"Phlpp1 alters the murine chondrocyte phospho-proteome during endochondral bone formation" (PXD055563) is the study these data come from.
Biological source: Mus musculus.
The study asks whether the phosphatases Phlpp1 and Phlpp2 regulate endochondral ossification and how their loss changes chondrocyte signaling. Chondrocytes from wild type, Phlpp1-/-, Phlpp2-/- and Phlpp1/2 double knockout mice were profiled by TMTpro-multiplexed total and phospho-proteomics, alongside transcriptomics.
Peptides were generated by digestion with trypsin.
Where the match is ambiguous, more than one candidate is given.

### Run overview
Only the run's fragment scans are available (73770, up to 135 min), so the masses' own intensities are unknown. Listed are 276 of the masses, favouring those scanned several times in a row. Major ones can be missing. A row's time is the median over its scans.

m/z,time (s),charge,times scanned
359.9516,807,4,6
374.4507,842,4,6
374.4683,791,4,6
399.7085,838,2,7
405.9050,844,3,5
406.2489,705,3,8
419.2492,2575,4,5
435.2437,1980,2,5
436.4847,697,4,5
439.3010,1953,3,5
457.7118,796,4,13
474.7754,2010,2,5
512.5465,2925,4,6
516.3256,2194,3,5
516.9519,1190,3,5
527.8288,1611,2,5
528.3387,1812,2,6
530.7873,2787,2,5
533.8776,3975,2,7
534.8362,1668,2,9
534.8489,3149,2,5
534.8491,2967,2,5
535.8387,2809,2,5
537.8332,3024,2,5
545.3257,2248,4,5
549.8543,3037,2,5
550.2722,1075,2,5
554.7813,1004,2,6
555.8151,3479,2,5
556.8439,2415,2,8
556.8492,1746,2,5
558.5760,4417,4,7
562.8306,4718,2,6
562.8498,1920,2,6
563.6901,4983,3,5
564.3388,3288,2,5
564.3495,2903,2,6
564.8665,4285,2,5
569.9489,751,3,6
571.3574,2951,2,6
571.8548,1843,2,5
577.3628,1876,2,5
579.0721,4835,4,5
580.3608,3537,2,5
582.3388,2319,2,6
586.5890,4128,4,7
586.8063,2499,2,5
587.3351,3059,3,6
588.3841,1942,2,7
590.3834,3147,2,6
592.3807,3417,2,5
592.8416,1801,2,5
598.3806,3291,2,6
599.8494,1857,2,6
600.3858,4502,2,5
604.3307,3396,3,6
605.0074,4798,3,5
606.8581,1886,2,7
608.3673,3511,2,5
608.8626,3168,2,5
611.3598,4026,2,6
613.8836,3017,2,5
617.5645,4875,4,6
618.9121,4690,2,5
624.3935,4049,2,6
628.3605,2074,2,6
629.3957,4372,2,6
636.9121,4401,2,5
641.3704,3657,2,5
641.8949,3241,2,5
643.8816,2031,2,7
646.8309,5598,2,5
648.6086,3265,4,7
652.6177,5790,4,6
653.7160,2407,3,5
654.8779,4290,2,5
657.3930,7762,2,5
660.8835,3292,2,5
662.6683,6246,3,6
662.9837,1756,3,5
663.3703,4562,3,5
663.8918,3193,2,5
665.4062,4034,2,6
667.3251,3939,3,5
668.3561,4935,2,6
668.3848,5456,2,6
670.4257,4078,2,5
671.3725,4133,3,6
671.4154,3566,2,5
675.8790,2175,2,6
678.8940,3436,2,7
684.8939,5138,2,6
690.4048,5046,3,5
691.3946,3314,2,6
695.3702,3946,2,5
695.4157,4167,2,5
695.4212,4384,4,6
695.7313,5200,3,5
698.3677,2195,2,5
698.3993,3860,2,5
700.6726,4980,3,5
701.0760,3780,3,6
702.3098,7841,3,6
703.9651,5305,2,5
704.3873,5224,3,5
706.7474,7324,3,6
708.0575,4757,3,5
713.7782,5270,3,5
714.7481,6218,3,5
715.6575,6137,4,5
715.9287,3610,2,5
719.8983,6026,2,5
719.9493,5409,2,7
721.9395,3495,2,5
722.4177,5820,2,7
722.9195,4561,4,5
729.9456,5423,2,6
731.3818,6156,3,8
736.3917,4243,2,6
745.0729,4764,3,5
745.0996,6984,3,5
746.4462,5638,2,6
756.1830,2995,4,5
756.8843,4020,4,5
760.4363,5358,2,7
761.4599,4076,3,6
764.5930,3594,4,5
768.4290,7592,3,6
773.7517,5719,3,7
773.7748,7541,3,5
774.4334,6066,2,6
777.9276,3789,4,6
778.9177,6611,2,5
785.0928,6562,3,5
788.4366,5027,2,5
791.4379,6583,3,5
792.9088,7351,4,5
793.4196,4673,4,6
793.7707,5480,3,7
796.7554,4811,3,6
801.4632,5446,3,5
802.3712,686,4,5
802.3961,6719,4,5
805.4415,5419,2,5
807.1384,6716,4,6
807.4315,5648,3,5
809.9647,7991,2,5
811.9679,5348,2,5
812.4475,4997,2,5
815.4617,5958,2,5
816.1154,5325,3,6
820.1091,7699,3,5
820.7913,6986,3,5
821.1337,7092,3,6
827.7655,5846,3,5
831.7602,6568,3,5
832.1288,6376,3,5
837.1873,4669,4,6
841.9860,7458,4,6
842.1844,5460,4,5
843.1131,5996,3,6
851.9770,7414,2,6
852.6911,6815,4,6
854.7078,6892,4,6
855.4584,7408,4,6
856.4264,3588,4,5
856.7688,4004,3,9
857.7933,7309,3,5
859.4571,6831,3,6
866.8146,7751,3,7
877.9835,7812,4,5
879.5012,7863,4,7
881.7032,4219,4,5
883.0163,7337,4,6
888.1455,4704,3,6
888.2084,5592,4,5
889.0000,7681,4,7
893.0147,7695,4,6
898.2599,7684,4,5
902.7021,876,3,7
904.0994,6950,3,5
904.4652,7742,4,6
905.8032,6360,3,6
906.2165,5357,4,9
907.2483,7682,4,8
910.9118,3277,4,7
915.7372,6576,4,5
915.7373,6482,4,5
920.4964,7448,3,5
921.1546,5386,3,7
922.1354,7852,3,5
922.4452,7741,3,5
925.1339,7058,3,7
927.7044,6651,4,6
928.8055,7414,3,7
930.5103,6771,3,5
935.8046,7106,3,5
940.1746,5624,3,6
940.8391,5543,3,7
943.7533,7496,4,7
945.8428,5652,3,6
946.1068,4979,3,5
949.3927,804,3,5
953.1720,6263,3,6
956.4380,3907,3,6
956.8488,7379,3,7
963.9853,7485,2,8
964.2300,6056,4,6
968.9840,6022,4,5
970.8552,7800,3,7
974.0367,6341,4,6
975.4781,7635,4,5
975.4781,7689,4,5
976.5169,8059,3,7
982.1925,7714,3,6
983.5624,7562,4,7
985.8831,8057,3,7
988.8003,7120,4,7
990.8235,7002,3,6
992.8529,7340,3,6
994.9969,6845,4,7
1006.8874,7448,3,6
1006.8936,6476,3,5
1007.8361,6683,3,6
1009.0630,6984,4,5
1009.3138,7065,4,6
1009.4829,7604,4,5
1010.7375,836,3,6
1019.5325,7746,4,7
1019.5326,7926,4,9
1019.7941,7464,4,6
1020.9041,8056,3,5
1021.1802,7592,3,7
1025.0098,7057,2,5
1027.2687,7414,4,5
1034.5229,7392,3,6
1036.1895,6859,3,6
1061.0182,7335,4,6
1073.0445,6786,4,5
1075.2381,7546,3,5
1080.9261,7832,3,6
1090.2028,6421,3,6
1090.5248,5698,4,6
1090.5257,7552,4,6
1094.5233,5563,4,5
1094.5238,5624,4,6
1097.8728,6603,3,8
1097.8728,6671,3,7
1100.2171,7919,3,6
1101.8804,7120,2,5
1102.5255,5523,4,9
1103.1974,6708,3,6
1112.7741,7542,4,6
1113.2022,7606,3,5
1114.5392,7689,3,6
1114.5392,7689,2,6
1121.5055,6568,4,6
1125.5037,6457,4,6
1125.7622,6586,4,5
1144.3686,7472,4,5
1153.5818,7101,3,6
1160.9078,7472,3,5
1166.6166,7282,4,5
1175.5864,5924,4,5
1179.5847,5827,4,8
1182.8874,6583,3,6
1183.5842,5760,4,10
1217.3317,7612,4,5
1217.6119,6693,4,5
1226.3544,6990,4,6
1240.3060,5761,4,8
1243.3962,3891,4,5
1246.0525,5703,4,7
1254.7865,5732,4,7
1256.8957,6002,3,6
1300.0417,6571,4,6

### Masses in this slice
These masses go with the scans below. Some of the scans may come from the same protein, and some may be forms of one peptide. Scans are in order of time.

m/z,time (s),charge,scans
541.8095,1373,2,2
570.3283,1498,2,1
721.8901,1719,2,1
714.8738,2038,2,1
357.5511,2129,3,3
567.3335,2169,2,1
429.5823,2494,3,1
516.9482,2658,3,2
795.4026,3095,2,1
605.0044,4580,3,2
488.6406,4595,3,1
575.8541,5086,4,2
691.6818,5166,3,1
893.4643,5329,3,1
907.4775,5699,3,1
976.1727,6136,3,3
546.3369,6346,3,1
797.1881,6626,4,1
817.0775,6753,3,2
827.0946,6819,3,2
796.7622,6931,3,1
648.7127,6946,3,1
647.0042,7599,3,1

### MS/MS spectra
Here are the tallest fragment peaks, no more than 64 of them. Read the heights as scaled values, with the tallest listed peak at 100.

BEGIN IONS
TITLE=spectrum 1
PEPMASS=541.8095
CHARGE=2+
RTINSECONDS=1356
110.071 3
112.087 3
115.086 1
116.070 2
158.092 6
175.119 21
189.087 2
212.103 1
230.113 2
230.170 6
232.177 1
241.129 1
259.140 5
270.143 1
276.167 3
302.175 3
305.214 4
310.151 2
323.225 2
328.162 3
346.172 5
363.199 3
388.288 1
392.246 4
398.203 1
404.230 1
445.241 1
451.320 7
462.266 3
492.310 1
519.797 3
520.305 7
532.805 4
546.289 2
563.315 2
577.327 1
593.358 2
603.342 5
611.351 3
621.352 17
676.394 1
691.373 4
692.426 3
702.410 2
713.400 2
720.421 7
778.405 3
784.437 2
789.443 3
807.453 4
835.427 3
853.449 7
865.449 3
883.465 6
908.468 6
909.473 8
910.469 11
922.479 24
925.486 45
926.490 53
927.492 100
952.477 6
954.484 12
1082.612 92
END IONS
Best match: [TMTpro]-SQTVSTR
Certainty: confident
Could also be: none found
Fragment annotation: 1082.612 = p, 175.119 = y1, 621.352 = b3, 520.305 = b2, 720.421 = b4, 158.092 = y1-NH3, 603.342 = b3-H2O, 259.140 = y2-NH3, 346.172 = y3-NH3, 807.453 = b5, 305.214 = whole tag, 532.805 = p-H2O^2, 392.246 = b1, 691.373 = y6, 276.167 = y2, 462.266 = y4, 363.199 = y3, 692.426 = a4, 789.443 = b5-H2O, 112.087 = immonium R-NH3, 563.315 = y5, 593.358 = a3, 702.410 = b4-H2O, 546.289 = y5-NH3, 492.310 = a2, 445.241 = y4-NH3

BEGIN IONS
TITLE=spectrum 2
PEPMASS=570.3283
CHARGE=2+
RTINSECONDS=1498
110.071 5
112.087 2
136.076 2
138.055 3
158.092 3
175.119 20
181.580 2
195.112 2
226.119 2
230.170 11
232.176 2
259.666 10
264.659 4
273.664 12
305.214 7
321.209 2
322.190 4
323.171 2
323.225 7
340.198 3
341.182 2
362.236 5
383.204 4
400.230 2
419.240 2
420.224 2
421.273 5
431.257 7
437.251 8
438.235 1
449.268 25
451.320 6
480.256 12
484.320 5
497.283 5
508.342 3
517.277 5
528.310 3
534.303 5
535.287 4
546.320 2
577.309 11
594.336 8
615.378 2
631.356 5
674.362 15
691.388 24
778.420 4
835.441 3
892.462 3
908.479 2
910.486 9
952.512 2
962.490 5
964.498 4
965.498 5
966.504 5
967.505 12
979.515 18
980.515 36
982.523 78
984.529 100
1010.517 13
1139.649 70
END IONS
Best match: [TMTpro]-GSPPPPQR
Certainty: confident
Could also be: none found
Fragment annotation: 1139.649 = p, 449.268 = b2, 691.388 = y6, 175.119 = y1, 674.362 = y6-NH3, 480.256 = y4-NH3, 577.309 = y5-NH3, 594.336 = y5, 305.214 = whole tag, 431.257 = b2-H2O, 497.283 = y4, 362.236 = b1, 421.273 = a2, 517.277 = internal PPPPQ, 778.420 = y7, 383.204 = y3-NH3, 528.310 = b3-H2O, 158.092 = y1-NH3, 546.320 = b3, 323.171 = internal PPQ, 400.230 = y3, 420.224 = internal PPPQ, 112.087 = immonium R-NH3

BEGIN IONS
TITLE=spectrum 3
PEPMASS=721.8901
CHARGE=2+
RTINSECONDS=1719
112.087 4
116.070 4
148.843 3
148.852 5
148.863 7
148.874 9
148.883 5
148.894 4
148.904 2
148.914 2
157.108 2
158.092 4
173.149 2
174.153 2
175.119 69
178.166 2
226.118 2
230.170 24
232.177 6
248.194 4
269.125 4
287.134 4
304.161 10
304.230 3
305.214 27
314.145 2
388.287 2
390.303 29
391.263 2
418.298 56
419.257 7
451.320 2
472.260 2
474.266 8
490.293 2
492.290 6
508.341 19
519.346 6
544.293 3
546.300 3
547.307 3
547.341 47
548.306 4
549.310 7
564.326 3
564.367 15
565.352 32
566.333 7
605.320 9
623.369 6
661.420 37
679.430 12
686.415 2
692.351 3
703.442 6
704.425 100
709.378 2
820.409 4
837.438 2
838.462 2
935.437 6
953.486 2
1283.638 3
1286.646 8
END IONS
Best match: [TMTpro]-NADSQN[Deamidated]GK[TMTpro]
Certainty: probable
Could also be: none found
Fragment annotation: 305.214 = whole tag, 508.341 = y2, 605.320 = b3, 419.257 = b1, 623.369 = y3, 935.437 = b6, 820.409 = b5, 692.351 = b4, 838.462 = y5, 391.263 = a1, 953.486 = y6, 451.320 = y1, 490.293 = b2

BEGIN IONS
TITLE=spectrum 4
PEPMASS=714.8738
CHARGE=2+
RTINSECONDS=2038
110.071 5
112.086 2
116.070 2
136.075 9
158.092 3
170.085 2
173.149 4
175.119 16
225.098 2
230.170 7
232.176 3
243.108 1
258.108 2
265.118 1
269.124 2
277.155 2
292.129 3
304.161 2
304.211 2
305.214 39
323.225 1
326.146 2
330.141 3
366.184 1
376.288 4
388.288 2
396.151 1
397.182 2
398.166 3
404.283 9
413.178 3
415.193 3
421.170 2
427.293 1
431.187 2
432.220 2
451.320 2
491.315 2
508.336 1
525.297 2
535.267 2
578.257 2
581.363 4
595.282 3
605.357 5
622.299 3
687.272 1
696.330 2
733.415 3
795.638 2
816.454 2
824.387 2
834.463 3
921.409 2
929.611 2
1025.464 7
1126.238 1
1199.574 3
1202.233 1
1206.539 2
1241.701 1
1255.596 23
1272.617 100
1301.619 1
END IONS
Best match: [TMTpro]-VSNQTYQER
Certainty: confident
Could also be: none found
Fragment annotation: 305.214 = whole tag, 175.119 = y1, 404.283 = b1, 136.075 = immonium Y, 1025.464 = y8, 605.357 = b3, 376.288 = a1, 595.282 = y4, 330.141 = internal SNQ, 158.092 = y1-NH3, 733.415 = b4, 834.463 = b5, 415.193 = y3-NH3, 431.187 = internal SNQT, 578.257 = y4-NH3, 816.454 = b5-H2O, 432.220 = y3, 112.086 = immonium R-NH3, 696.330 = y5, 921.409 = y7-NH3, 491.315 = b2, 824.387 = y6, 304.161 = y2, 421.170 = internal YQE

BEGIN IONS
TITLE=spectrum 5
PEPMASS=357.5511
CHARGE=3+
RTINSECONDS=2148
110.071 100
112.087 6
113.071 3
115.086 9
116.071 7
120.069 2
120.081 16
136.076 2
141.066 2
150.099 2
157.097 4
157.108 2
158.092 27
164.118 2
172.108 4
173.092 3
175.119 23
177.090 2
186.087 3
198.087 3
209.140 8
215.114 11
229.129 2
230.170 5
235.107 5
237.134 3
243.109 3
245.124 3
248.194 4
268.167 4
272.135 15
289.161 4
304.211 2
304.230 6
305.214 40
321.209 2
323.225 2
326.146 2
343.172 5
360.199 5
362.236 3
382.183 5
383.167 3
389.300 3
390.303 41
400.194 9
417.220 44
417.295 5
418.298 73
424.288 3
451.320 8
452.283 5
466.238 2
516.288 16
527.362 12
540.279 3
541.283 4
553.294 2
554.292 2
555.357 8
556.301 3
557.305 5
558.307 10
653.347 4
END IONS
Best match: [TMTpro]-LHVGAGGR
Certainty: confident
Could also be: none found
Fragment annotation: 110.071 = immonium H, 418.298 = b1, 417.220 = y5, 390.303 = a1, 305.214 = whole tag, 158.092 = y1-NH3, 175.119 = y1, 516.288 = y6, 272.135 = y3-NH3, 527.362 = a2, 215.114 = y2-NH3, 400.194 = y5-NH3, 555.357 = b2, 209.140 = internal HV-CO, 112.087 = immonium R-NH3, 360.199 = y4, 343.172 = y4-NH3, 289.161 = y3, 653.347 = y7, 157.097 = internal VG, 237.134 = internal HV, 243.109 = internal GAGG, 186.087 = internal GAG, 157.108 = y1-H2O

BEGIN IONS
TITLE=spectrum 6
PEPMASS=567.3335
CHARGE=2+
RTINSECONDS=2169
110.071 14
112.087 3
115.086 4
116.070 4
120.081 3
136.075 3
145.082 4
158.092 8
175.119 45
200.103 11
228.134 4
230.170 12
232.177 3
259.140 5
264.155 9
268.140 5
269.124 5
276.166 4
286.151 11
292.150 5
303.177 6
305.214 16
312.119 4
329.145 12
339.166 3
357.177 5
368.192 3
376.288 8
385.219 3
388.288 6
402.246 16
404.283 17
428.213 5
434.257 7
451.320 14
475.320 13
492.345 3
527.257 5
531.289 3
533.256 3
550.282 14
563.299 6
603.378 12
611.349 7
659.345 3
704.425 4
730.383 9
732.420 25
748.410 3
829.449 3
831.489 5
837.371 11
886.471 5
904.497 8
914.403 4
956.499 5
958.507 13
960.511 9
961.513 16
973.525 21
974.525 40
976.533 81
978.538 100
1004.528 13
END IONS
Best match: [TMTpro]-VAQEVQR
Certainty: confident
Could also be: none found
Fragment annotation: 175.119 = y1, 732.420 = b4, 404.283 = b1, 402.246 = y3, 305.214 = whole tag, 475.320 = b2, 329.145 = internal AQE, 603.378 = b3, 286.151 = y2-NH3, 730.383 = y6, 376.288 = a1, 158.092 = y1-NH3, 303.177 = y2, 428.213 = internal AQEV, 357.177 = internal QEV, 831.489 = b5, 704.425 = a4, 531.289 = y4, 339.166 = internal QEV-H2O, 385.219 = y3-NH3, 659.345 = y5, 112.087 = immonium R-NH3

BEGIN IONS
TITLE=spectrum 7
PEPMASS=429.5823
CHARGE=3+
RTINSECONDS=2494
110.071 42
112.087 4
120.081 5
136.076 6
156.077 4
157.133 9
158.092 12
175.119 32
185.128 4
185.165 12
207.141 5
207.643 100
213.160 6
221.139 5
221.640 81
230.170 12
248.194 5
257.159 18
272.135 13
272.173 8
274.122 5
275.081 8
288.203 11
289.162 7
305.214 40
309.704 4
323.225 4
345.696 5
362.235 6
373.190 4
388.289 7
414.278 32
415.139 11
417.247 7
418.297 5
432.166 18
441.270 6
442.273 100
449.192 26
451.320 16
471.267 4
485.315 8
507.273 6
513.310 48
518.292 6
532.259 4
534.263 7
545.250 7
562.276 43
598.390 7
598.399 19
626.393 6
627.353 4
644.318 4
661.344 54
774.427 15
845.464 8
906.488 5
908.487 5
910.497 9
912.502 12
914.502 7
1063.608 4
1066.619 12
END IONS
Best match: [TMTpro]-HAIVIC[Carbamidomethyl]NR
Certainty: confident
Could also be: none found
Fragment annotation: 442.273 = b1, 221.640 = b1^2, 661.344 = y5, 513.310 = b2, 562.276 = y4, 110.071 = immonium H, 305.214 = whole tag, 414.278 = a1, 175.119 = y1, 449.192 = y3, 598.399 = a3, 257.159 = b2^2, 432.166 = y3-NH3, 774.427 = y6, 272.135 = y2-NH3, 185.165 = internal IV-CO, 158.092 = y1-NH3, 157.133 = internal AI-CO, 485.315 = a2, 845.464 = y7, 275.081 = internal C[Carbamidomethyl]N, 289.162 = y2, 545.250 = y4-NH3, 213.160 = internal IV, 626.393 = b3, 274.122 = internal IC[Carbamidomethyl], 112.087 = immonium R-NH3, 644.318 = y5-NH3, 185.128 = internal AI, 373.190 = internal VIC[Carbamidomethyl]

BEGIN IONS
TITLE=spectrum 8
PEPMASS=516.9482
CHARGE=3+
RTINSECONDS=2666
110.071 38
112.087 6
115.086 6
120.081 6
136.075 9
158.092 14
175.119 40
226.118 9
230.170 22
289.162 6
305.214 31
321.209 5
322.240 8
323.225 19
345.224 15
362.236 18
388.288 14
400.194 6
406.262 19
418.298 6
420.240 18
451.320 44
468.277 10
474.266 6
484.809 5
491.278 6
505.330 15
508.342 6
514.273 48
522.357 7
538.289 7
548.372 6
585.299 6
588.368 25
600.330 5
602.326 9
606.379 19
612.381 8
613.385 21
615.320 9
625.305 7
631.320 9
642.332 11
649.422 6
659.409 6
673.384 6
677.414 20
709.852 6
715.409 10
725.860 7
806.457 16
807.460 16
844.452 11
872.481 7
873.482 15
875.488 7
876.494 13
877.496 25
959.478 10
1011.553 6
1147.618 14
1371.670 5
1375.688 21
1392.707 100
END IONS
Best match: [TMTpro]-ERDELQEGLR
Certainty: confident
Could also be: none found
Fragment annotation: 175.119 = y1, 305.214 = whole tag, 406.262 = a1, 345.224 = y3, 158.092 = y1-NH3, 844.452 = y7, 715.409 = y6, 959.478 = y8, 602.326 = y5, 631.320 = b8^2, 538.289 = b6^2, 474.266 = y4, 112.087 = immonium R-NH3, 585.299 = y5-NH3

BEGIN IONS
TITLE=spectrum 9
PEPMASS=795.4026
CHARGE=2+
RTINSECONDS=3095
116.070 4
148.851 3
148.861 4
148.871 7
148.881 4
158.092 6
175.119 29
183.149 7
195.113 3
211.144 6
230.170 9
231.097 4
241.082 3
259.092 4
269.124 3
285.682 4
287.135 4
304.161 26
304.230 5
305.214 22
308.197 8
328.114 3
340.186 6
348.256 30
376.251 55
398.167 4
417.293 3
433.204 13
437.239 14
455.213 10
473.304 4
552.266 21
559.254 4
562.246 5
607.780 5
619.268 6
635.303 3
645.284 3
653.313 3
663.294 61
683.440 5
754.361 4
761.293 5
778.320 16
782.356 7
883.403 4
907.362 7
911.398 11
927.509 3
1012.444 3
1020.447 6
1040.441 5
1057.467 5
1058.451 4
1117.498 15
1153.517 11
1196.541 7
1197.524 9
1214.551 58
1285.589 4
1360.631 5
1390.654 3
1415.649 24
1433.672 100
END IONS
Best match: [TMTpro]-APPLEDTEEER
Certainty: confident
Could also be: none found
Fragment annotation: 663.294 = y5, 1214.551 = y10, 376.251 = b1, 348.256 = a1, 175.119 = y1, 304.161 = y2, 305.214 = whole tag, 552.266 = internal PPLED, 778.320 = y6, 1117.498 = y9, 437.239 = internal PPLE, 433.204 = y3, 455.213 = internal PLED, 1197.524 = y10-NH3, 308.197 = internal PPL, 183.149 = internal PL-CO, 907.362 = y7, 1196.541 = y10-H2O, 1020.447 = y8, 340.186 = internal PLE, 158.092 = y1-NH3, 211.144 = internal PL, 761.293 = y6-NH3, 607.780 = y10^2, 562.246 = y4, 683.440 = b4, 473.304 = b2, 259.092 = internal EE, 287.135 = y2-NH3, 559.254 = y9^2, 231.097 = internal TE, 645.284 = y5-H2O, 241.082 = internal EE-H2O, 653.313 = internal PPLEDT, 195.113 = internal PP, 927.509 = b6

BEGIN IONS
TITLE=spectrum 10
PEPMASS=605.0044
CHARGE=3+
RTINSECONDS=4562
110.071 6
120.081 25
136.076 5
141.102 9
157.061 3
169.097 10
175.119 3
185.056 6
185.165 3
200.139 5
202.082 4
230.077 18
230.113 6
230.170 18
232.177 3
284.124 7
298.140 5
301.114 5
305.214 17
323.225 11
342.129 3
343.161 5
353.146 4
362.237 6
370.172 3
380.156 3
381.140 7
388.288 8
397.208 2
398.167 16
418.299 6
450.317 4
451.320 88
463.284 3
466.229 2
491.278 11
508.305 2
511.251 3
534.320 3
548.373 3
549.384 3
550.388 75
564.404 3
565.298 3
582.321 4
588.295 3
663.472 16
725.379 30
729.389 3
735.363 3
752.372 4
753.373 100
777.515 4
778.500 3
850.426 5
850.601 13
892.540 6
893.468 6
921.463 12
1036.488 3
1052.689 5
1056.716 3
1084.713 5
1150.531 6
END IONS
Best match: [TMTpro]-GEDFPAN[Deamidated]NIVK[TMTpro]
Certainty: probable
Could also be: [TMTpro]-GEDFPANN[Deamidated]IVK[TMTpro], unlikely
The site of the modification is ambiguous.
Fragment annotation for the leading candidate: 753.373 = b4, 451.320 = y1, 550.388 = y2, 725.379 = a4, 120.081 = immonium F, 230.077 = internal N[Deamidated]N, 305.214 = whole tag, 398.167 = internal PAN[Deamidated]N, 663.472 = y3, 921.463 = b6, 491.278 = b2, 169.097 = internal PA, 141.102 = internal PA-CO, 284.124 = internal PAN[Deamidated], 893.468 = a6, 892.540 = y5, 362.237 = b1, 1150.531 = b8, 301.114 = internal AN[Deamidated]N, 850.426 = b5, 343.161 = internal N[Deamidated]NI, 777.515 = y4, 202.082 = internal N[Deamidated]N-CO, 1036.488 = b7, 735.363 = b4-H2O, 463.284 = a2, 588.295 = b3-H2O, 511.251 = internal PAN[Deamidated]NI

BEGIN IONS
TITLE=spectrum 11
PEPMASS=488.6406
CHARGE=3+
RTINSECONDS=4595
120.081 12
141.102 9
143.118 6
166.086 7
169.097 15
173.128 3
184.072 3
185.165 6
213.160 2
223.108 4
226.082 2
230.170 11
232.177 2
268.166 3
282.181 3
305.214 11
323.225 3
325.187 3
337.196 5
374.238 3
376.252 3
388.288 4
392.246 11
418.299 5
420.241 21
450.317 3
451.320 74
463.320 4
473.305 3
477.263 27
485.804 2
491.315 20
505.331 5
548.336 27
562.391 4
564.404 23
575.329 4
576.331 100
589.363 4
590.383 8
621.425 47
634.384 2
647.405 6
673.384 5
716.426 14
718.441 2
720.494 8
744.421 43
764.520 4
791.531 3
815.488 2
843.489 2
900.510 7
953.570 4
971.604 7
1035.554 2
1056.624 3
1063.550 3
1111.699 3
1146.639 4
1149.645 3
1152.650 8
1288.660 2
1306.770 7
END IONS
Best match: [TMTpro]-N[Deamidated]GVPAVGLK[TMTpro]
Certainty: confident
Could also be: none found
Fragment annotation: 576.331 = b3, 451.320 = y1, 621.425 = y3, 744.421 = b5, 548.336 = a3, 477.263 = b2, 564.404 = y2, 420.241 = b1, 169.097 = internal PA, 716.426 = a5, 392.246 = a1, 305.214 = whole tag, 141.102 = internal PA-CO, 720.494 = y4, 900.510 = b7, 673.384 = b4, 791.531 = y5, 325.187 = internal GVPA, 268.166 = internal VPA, 843.489 = b6

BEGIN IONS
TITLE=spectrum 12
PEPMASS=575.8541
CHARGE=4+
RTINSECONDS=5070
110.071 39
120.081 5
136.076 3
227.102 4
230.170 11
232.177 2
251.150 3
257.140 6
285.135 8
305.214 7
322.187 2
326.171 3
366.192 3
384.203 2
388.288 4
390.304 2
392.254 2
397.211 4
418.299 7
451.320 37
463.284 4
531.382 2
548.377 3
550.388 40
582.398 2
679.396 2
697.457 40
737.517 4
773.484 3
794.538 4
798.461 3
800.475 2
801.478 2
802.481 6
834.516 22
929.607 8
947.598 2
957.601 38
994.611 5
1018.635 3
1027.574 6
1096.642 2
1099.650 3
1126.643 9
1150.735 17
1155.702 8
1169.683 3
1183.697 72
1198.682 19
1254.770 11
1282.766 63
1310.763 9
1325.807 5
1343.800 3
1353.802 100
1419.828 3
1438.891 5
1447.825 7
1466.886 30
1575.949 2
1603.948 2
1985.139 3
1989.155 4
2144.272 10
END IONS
Best match: [TMTpro]-K[TMTpro]GYPEVALHFVK[TMTpro]
Certainty: confident
Could also be: none found
Fragment annotation: 1353.802 = b7, 1183.697 = b5, 1282.766 = b6, 550.388 = y2, 697.457 = y3, 110.071 = immonium H, 957.601 = b3, 451.320 = y1, 1466.886 = b8, 834.516 = y4, 1254.770 = a6, 1155.702 = a5, 929.607 = a3, 285.135 = internal HF, 305.214 = whole tag, 257.140 = internal HF-CO, 802.481 = b9^2, 1325.807 = a7, 120.081 = immonium F, 1438.891 = a8, 737.517 = b1, 397.211 = internal PEVA, 794.538 = b2, 227.102 = internal PE, 326.171 = internal PEV, 136.076 = immonium Y, 1018.635 = y6, 1343.800 = y9, 251.150 = internal LH, 947.598 = y5, 1575.949 = a9, 1603.948 = b9, 384.203 = internal HFV, 322.187 = internal ALH

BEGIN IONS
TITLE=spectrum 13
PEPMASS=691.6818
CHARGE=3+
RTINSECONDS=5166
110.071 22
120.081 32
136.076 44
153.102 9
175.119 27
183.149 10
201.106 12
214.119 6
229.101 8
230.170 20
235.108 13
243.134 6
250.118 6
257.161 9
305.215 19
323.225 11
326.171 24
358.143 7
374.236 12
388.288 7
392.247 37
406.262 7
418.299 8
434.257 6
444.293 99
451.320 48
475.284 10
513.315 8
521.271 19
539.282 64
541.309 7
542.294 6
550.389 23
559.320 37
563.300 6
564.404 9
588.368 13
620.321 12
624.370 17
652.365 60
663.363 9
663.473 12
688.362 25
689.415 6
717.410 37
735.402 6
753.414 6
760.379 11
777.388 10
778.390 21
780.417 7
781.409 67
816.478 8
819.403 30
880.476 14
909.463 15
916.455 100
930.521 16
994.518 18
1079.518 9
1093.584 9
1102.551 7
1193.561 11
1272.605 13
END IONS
Best match: [TMTpro]-SM[Oxidation]LEVNYPMEN[Deamidated]GIVR
Certainty: confident
Could also be: none found
Fragment annotation: 916.455 = y8, 444.293 = y4, 781.409 = b4, 539.282 = b2, 652.365 = b3, 136.076 = immonium Y, 559.320 = y5, 392.247 = b1, 717.410 = b4-CH4SO, 819.403 = y7, 175.119 = y1, 688.362 = y6, 521.271 = b2-H2O, 305.215 = whole tag, 994.518 = b6, 624.370 = a3, 930.521 = b6-CH4SO, 880.476 = b5, 588.368 = b3-CH4SO, 201.106 = internal PM-CO, 1193.561 = y10, 475.284 = b2-CH4SO, 1093.584 = b7-CH4SO, 257.161 = y2-NH3, 1079.518 = y9, 816.478 = b5-CH4SO, 229.101 = internal PM, 358.143 = internal PME, 243.134 = internal LE, 753.414 = a4, 214.119 = internal VN, 542.294 = y5-NH3

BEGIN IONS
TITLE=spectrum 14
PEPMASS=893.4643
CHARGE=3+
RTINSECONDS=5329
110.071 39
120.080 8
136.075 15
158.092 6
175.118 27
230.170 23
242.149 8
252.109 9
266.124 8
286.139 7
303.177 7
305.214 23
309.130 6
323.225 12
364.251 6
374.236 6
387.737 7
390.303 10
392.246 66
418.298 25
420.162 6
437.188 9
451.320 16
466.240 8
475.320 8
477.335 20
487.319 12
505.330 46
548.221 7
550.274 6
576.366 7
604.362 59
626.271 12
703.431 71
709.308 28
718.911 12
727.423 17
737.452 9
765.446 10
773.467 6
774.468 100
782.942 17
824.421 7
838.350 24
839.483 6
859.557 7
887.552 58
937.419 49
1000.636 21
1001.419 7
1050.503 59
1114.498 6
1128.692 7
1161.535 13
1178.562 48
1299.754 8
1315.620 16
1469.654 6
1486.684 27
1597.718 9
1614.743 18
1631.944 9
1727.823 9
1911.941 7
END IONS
Best match: [TMTpro]-LGEVALLQGNHQIVEM[Oxidation]C[Carbamidomethyl]YQR
Certainty: confident
Could also be: none found
Fragment annotation: 774.468 = b5, 703.431 = b4, 1050.503 = y8-CH4SO, 604.362 = b3, 887.552 = b6, 937.419 = y7-CH4SO, 1178.562 = y9-CH4SO, 110.071 = immonium H, 709.308 = y5-CH4SO, 1486.684 = y12-CH4SO, 175.118 = y1, 418.298 = b1, 838.350 = y6-CH4SO, 305.214 = whole tag, 1000.636 = b7, 1614.743 = y13-CH4SO, 782.942 = b12^2, 1315.620 = y10-CH4SO, 136.075 = immonium Y, 718.911 = b11^2, 626.271 = y4, 390.303 = a1, 1727.823 = y14-CH4SO, 437.188 = internal QGNH, 252.109 = internal NH, 466.240 = y3, 475.320 = b2, 242.149 = internal LQ, 1299.754 = b10, 266.124 = internal HQ, 303.177 = y2, 1001.419 = y7, 1911.941 = y16-CH4SO, 576.366 = a3, 859.557 = a6, 1128.692 = b8, 286.139 = internal GEV, 309.130 = internal GNH, 158.092 = y1-NH3, 839.483 = b13^2, 1114.498 = y8

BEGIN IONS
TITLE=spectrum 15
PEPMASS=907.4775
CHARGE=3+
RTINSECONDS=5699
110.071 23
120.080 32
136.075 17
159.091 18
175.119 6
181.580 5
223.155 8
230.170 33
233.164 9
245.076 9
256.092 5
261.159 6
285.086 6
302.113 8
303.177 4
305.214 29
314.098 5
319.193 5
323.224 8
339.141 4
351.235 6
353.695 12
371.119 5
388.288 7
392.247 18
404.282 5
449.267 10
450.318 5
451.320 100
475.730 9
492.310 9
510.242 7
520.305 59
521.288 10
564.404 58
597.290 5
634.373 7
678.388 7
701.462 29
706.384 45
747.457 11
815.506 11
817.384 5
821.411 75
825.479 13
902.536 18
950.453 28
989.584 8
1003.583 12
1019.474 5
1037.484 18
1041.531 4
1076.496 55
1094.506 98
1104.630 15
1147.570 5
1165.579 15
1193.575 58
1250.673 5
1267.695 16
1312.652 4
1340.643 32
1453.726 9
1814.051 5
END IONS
Best match: [TMTpro]-SGAWDESGVFIYTTSNHIK[TMTpro]
Certainty: confident
Could also be: none found
Fragment annotation: 451.320 = y1, 1094.506 = b8, 821.411 = b5, 520.305 = b3, 564.404 = y2, 1193.575 = b9, 1076.496 = b8-H2O, 706.384 = b4, 120.080 = immonium F, 1340.643 = b10, 701.462 = y3, 305.214 = whole tag, 950.453 = b6, 110.071 = immonium H, 392.247 = b1, 1037.484 = b7, 159.091 = immonium W, 902.536 = y5, 136.075 = immonium Y, 1267.695 = y8, 1165.579 = a9, 1104.630 = y7, 1003.583 = y6, 815.506 = y4, 449.267 = b2, 245.076 = internal DE, 492.310 = a3, 1453.726 = b11, 233.164 = internal FI-CO, 302.113 = internal WD, 678.388 = a4, 261.159 = internal FI, 351.235 = y3^2, 1019.474 = b7-H2O, 1250.673 = y8-NH3, 1312.652 = a10, 339.141 = internal SNH
Probable second peptide in the scan: [TMTpro]-TDLLLEPYNK[TMTpro] (2+, m/z 907.53): 521.288 = b2, 634.373 = b3, 747.457 = b4, 825.479 = y4, 989.584 = b6

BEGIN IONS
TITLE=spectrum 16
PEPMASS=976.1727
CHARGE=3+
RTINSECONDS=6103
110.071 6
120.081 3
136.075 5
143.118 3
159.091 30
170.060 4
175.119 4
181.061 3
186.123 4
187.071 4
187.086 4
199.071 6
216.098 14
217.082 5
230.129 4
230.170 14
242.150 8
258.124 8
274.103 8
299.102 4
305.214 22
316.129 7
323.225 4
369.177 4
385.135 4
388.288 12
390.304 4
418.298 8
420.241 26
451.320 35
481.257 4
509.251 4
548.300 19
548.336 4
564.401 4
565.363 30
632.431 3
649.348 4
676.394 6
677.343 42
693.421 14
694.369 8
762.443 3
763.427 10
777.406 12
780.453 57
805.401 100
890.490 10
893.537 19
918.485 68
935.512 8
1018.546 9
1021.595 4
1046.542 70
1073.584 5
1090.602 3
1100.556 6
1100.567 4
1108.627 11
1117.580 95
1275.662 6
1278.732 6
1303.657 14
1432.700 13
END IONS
Best match: [TMTpro]-DQEQLQAWESEGLSQISQNK[TMTpro]
Certainty: confident
Could also be: none found
Fragment annotation: 805.401 = b4, 1117.580 = b7, 1046.542 = b6, 918.485 = b5, 780.453 = y4, 677.343 = b3, 451.320 = y1, 159.091 = immonium W, 565.363 = y2, 420.241 = b1, 305.214 = whole tag, 893.537 = y5, 548.300 = b2, 216.098 = internal SQ, 1303.657 = b8, 693.421 = y3, 1432.700 = b9, 777.406 = a4, 1108.627 = y7, 763.427 = y4-NH3, 890.490 = a5, 1018.546 = a6, 274.103 = internal SEG, 242.150 = internal QL, 258.124 = internal AW, 316.129 = internal WE, 1278.732 = y9, 199.071 = internal ES-H2O, 676.394 = y3-NH3, 1275.662 = a8, 1100.556 = b7-NH3, 217.082 = internal ES, 548.336 = y2-NH3, 649.348 = a3, 187.071 = internal EG, 1021.595 = y6, 230.129 = internal AW-CO, 762.443 = y4-H2O

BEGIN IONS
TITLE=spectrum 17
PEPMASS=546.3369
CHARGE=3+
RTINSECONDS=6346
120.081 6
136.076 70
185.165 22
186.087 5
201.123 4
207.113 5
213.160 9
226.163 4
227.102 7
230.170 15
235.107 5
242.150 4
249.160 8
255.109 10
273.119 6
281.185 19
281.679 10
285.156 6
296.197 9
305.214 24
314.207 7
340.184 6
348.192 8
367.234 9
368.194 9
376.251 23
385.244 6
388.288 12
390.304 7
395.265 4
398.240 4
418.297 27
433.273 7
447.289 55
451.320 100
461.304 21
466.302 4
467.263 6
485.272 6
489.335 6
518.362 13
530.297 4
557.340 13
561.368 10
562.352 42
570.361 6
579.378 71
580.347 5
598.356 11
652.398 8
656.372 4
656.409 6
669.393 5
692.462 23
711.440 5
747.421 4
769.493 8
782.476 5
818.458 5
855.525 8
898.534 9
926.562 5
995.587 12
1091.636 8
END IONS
Best match: LVGQSIIAYLQK[TMTpro]
Certainty: confident
Could also be: none found
Fragment annotation: 451.320 = y1, 579.378 = y2, 136.076 = immonium Y, 562.352 = y2-NH3, 305.214 = whole tag, 692.462 = y3, 185.165 = a2, 598.356 = b6, 281.679 = y2-NH3^2, 255.109 = internal GQS-H2O, 561.368 = y2-H2O, 296.197 = internal SII-H2O, 213.160 = b2, 855.525 = y4, 348.192 = internal IAY, 314.207 = internal SII, 467.263 = b5-H2O, 385.244 = internal SIIA, 273.119 = internal GQS, 570.361 = a6, 285.156 = internal VGQ, 485.272 = b5, 926.562 = y5, 235.107 = internal AY, 186.087 = internal GQ, 207.113 = internal AY-CO, 782.476 = b8, 580.347 = b6-H2O, 711.440 = b7, 226.163 = y1^2, 201.123 = internal SI, 398.240 = b4, 242.150 = internal LQ

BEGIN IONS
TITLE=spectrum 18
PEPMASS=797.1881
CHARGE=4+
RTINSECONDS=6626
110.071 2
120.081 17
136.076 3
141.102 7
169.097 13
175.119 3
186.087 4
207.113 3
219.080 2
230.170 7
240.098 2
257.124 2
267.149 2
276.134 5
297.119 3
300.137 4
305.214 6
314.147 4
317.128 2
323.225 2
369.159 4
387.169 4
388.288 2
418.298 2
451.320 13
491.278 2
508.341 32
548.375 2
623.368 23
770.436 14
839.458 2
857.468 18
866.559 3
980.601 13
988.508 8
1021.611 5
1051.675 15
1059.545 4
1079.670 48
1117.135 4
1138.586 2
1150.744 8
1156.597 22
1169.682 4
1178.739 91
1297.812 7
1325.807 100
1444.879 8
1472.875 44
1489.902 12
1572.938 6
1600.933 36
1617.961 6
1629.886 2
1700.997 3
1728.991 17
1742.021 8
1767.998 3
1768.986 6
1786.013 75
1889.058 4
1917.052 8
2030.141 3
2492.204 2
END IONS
Best match: [TMTpro]-K[TMTpro]ENVVFFQQGMLPAMSFDGK[TMTpro]
Certainty: confident
Could also be: none found
Fragment annotation: 1325.807 = b6, 1178.739 = b5, 1786.013 = b10, 1079.670 = b4, 1472.875 = b7, 1600.933 = b8, 508.341 = y2, 623.368 = y3, 1156.597 = y8, 857.468 = y5, 120.081 = immonium F, 1728.991 = b9, 1051.675 = a4, 770.436 = y4, 169.097 = internal PA, 451.320 = y1, 980.601 = b3, 1444.879 = a7, 1917.052 = b11, 1150.744 = a5, 988.508 = y6, 141.102 = internal PA-CO, 1297.812 = a6, 1572.938 = a8, 1768.986 = b10-NH3, 305.214 = whole tag, 276.134 = internal FQ, 1889.058 = a11, 1059.545 = y7, 300.137 = internal PAM, 186.087 = internal QG, 387.169 = internal PAMS, 314.147 = internal QQG, 1700.997 = a9, 1767.998 = b10-H2O, 2030.141 = b12, 866.559 = b2, 1138.586 = y8-H2O, 257.124 = internal QQ, 839.458 = y5-H2O, 317.128 = internal QGM, 219.080 = internal MS

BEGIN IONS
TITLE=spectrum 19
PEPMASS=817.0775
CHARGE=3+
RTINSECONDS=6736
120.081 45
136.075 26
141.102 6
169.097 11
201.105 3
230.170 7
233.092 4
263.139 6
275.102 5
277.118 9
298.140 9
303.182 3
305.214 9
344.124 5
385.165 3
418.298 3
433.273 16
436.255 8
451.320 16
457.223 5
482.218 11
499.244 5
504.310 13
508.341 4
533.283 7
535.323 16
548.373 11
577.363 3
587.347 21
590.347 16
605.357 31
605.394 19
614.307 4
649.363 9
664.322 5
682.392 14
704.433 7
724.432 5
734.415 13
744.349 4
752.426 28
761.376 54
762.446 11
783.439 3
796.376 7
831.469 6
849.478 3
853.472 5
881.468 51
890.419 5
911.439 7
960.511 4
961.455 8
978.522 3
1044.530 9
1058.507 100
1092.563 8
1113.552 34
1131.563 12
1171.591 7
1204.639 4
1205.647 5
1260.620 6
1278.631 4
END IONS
Best match: [TMTpro]-QATFEYSFIPAEPMGGRPF
Certainty: confident
Could also be: none found
Fragment annotation: 1058.507 = y10, 761.376 = y7, 881.468 = b5, 120.081 = immonium F, 1113.552 = b7-H2O, 605.357 = b3, 752.426 = b4, 136.075 = immonium Y, 587.347 = b3-H2O, 433.273 = b1, 734.415 = b4-H2O, 504.310 = b2, 1131.563 = b7, 169.097 = internal PA, 298.140 = internal PAE, 1044.530 = b6, 305.214 = whole tag, 277.118 = internal FE, 961.455 = y9, 1171.591 = y11, 533.283 = y5, 263.139 = y2, 1260.620 = b8-H2O, 141.102 = internal PA-CO, 499.244 = internal PMGGR, 853.472 = a5, 890.419 = y8, 664.322 = y6, 724.432 = a4, 744.349 = y7-NH3, 1278.631 = b8, 577.363 = a3

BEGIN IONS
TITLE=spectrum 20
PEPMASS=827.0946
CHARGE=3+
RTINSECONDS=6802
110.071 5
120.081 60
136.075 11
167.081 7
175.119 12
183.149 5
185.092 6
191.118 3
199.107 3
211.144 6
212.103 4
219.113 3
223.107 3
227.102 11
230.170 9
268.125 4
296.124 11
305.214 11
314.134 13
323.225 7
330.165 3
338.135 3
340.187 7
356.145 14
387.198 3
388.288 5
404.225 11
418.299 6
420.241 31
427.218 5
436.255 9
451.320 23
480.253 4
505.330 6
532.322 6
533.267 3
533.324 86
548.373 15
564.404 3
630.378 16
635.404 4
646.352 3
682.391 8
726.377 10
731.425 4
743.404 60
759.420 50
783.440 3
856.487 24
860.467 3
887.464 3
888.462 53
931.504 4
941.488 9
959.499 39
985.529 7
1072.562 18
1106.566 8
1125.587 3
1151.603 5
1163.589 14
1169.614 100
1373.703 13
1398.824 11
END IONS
Best match: [TMTpro]-DLPEEAFGFPSELPLETQR
Certainty: confident
Could also be: none found
Fragment annotation: 1169.614 = y10, 533.324 = b2, 120.081 = immonium F, 743.404 = y6, 888.462 = b5, 759.420 = b4, 959.499 = b6, 420.241 = b1, 856.487 = y7, 1072.562 = y9, 630.378 = b3, 356.145 = internal PEE, 1163.589 = b8, 1373.703 = y12, 314.134 = internal PSE, 175.119 = y1, 296.124 = internal PSE-H2O, 305.214 = whole tag, 227.102 = internal PE, 404.225 = y3, 726.377 = y6-NH3, 941.488 = b6-H2O, 1106.566 = b7, 985.529 = y8, 167.081 = internal PS-H2O, 340.187 = internal LPE, 185.092 = internal PS, 211.144 = internal LP, 505.330 = a2, 1151.603 = y10-H2O, 183.149 = internal LP-CO, 427.218 = internal PSEL, 731.425 = a4, 931.504 = a6, 646.352 = y5, 191.118 = internal AF-CO, 533.267 = y4, 387.198 = y3-NH3, 338.135 = internal PEE-H2O, 860.467 = a5, 330.165 = internal SEL, 199.107 = internal PE-CO, 219.113 = internal AF

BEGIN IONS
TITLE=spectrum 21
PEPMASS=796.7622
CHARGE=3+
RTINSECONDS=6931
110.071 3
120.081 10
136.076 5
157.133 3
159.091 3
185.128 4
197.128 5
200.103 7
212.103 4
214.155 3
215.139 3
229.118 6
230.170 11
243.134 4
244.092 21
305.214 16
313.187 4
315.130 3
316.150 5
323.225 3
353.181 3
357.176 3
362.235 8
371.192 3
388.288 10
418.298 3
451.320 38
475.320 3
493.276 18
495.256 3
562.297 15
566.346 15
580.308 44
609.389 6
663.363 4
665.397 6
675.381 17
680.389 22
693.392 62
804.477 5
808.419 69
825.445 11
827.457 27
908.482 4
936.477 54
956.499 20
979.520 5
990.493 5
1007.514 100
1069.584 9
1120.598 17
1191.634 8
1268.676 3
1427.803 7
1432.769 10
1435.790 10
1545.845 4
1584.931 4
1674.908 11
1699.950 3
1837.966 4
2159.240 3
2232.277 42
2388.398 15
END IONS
Best match: [TMTpro]-GMSIDQALAQLEFNDK[TMTpro]
Certainty: confident
Could also be: none found
Fragment annotation: 1007.514 = b7, 808.419 = b5, 693.392 = b4, 936.477 = b6, 580.308 = b3, 451.320 = y1, 827.457 = y4, 680.389 = y3, 244.092 = internal DQ, 956.499 = y5, 493.276 = b2, 1120.598 = b8, 675.381 = b4-H2O, 305.214 = whole tag, 566.346 = y2, 562.297 = b3-H2O, 120.081 = immonium F, 1432.769 = b11, 1069.584 = y6, 362.235 = b1, 1191.634 = b9, 200.103 = internal QA, 665.397 = a4, 229.118 = internal ID, 990.493 = b7-NH3, 316.150 = internal SID, 979.520 = a7, 313.187 = internal QAL, 185.128 = internal AL, 243.134 = internal LE, 663.363 = y3-NH3, 908.482 = a6, 357.176 = internal IDQ, 371.192 = internal QLE, 1268.676 = y8, 353.181 = internal QLE-H2O, 215.139 = internal LE-CO, 315.130 = internal DQA, 157.133 = internal AL-CO

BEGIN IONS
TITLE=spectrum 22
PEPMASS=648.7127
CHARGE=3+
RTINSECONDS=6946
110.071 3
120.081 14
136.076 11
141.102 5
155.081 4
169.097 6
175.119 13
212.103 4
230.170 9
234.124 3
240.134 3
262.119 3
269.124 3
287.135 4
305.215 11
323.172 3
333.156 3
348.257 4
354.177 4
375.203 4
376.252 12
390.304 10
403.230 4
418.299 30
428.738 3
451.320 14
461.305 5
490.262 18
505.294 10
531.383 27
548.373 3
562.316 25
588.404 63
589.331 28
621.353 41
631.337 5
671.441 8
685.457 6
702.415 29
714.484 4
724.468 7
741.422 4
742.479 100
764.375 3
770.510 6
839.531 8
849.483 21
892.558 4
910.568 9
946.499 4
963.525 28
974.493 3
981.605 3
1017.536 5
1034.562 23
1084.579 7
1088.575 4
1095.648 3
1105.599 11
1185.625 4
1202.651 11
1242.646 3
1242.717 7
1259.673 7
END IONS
Best match: [TMTpro]-LLGPGPAANFLVSVER
Certainty: confident
Could also be: none found
Fragment annotation: 742.479 = b5, 588.404 = b3, 418.299 = b1, 702.415 = y6, 963.525 = y8, 589.331 = y5, 531.383 = b2, 1034.562 = y9, 849.483 = y7, 490.262 = y4, 120.081 = immonium F, 175.119 = y1, 305.215 = whole tag, 1202.651 = y11, 1105.599 = y10, 390.304 = a1, 910.568 = b7, 839.531 = b6, 1259.673 = y12, 1242.717 = b10, 724.468 = b5-H2O, 169.097 = internal PA, 685.457 = b4, 1017.536 = y9-NH3, 141.102 = internal PA-CO, 946.499 = y8-NH3, 1088.575 = y10-NH3, 1185.625 = y11-NH3, 287.135 = y2-NH3, 714.484 = a5, 155.081 = internal GP, 375.203 = internal NFL, 892.558 = b7-H2O, 212.103 = internal GPG, 403.230 = y3, 354.177 = internal PAAN, 1095.648 = b9, 240.134 = internal PAA, 333.156 = internal ANF, 981.605 = b8, 1242.646 = y12-NH3, 262.119 = internal NF, 323.172 = internal PGPA, 234.124 = internal NF-CO

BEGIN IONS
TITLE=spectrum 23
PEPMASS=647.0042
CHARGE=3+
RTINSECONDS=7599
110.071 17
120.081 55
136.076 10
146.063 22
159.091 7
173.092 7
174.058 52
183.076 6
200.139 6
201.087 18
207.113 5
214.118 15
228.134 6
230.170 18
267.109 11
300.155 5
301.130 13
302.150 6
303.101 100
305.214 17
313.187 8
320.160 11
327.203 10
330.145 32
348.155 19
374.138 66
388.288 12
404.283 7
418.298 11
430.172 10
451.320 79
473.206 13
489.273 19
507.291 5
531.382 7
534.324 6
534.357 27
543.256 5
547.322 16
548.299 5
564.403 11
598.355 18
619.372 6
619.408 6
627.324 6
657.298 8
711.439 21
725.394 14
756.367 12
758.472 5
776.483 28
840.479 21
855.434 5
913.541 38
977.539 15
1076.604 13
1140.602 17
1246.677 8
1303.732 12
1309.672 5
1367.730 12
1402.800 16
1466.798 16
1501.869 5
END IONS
Best match: [Acetyl]-MEAVVNLYHELM[Oxidation]K[TMTpro]
Certainty: confident
Could also be: none found
Fragment annotation: 303.101 = b2, 451.320 = y1, 374.138 = b3, 174.058 = b1, 913.541 = y5-CH4SO, 776.483 = y4-CH4SO, 534.357 = y2-CH4SO, 146.063 = a1, 711.439 = y3, 840.479 = y4, 489.273 = y5^2, 598.355 = y2, 201.087 = internal EA, 110.071 = immonium H, 305.214 = whole tag, 1140.602 = y6, 1466.798 = y9, 1402.800 = y9-CH4SO, 214.118 = internal VN, 977.539 = y5, 725.394 = y9-NH3^2, 1076.604 = y6-CH4SO, 301.130 = internal YH, 473.206 = b4, 1367.730 = y8, 1303.732 = y8-CH4SO, 267.109 = internal HE, 430.172 = internal YHE, 136.076 = immonium Y, 327.203 = internal VNL, 313.187 = internal VVN, 173.092 = internal EA-CO, 200.139 = internal NL-CO, 183.076 = internal EA-H2O, 228.134 = internal NL, 1501.869 = y10-CH4SO, 543.256 = internal LYHE, 300.155 = internal EAV

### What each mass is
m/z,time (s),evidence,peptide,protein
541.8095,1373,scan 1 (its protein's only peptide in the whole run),[TMTpro]-SQTVSTR,Rbpjl (or a close relative) (rests on one peptide)
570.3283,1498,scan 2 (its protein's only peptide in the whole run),[TMTpro]-GSPPPPQR,Lztr1 (rests on one peptide)
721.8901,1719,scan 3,[TMTpro]-NADSQN[Deamidated]GK[TMTpro],Uap1
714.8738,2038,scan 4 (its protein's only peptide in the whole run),[TMTpro]-VSNQTYQER,Ngef (rests on one peptide)
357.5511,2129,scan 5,[TMTpro]-LHVGAGGR,Ltbp3
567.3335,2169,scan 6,[TMTpro]-VAQEVQR,Nelfcd
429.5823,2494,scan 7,[TMTpro]-HAIVIC[Carbamidomethyl]NR,Copa
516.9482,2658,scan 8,[TMTpro]-ERDELQEGLR,Rabep2
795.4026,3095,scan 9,[TMTpro]-APPLEDTEEER,Ltbp3
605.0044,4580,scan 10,[TMTpro]-GEDFPAN[Deamidated]NIVK[TMTpro] (site uncertain),Ssr1
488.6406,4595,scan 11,[TMTpro]-N[Deamidated]GVPAVGLK[TMTpro],Copa
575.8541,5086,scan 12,[TMTpro]-K[TMTpro]GYPEVALHFVK[TMTpro],Copa
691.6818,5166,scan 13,[TMTpro]-SM[Oxidation]LEVNYPMEN[Deamidated]GIVR,Actr2
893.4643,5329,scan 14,[TMTpro]-LGEVALLQGNHQIVEM[Oxidation]C[Carbamidomethyl]YQR,Copa
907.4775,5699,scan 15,[TMTpro]-SGAWDESGVFIYTTSNHIK[TMTpro],Copa
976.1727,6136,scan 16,[TMTpro]-DQEQLQAWESEGLSQISQNK[TMTpro],Uap1
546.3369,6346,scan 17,LVGQSIIAYLQK[TMTpro],Copa
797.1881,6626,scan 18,[TMTpro]-K[TMTpro]ENVVFFQQGMLPAMSFDGK[TMTpro],Uap1
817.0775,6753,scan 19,[TMTpro]-QATFEYSFIPAEPMGGRPF,Ssr1
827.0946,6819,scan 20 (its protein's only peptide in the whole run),[TMTpro]-DLPEEAFGFPSELPLETQR,Slc26a2 (rests on one peptide)
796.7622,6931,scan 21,[TMTpro]-GMSIDQALAQLEFNDK[TMTpro],Mrpl22
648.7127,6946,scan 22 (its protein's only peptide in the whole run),[TMTpro]-LLGPGPAANFLVSVER,Naglu (rests on one peptide)
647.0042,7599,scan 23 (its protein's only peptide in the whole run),[Acetyl]-MEAVVNLYHELM[Oxidation]K[TMTpro],Elovl1 (rests on one peptide)

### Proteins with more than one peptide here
- Scans 3, 16 and 18: 3 peptides of UDP-N-acetylhexosamine pyrophosphorylase (Uap1, Q91YN5). These scans cover residues 83-102, 188-207 and 408-415 of its 522 residues.
- Scans 5 and 9: 2 peptides of Latent-transforming growth factor beta-binding protein 3 (Ltbp3, Q61810). These scans cover residues 497-507 and 646-653 of its 1253 residues.
- Scans 7, 11, 12, 14, 15 and 17: 6 peptides of Coatomer subunit alpha (Copa, Q8CIE6). These scans cover residues 509-516, 532-550, 620-643, 677-696 and 994-1002 of its 1224 residues.
- Scans 10 and 19: 2 peptides of Translocon-associated protein subunit alpha (Ssr1, Q9CY50). These scans cover residues 92-102 and 151-169 of its 286 residues.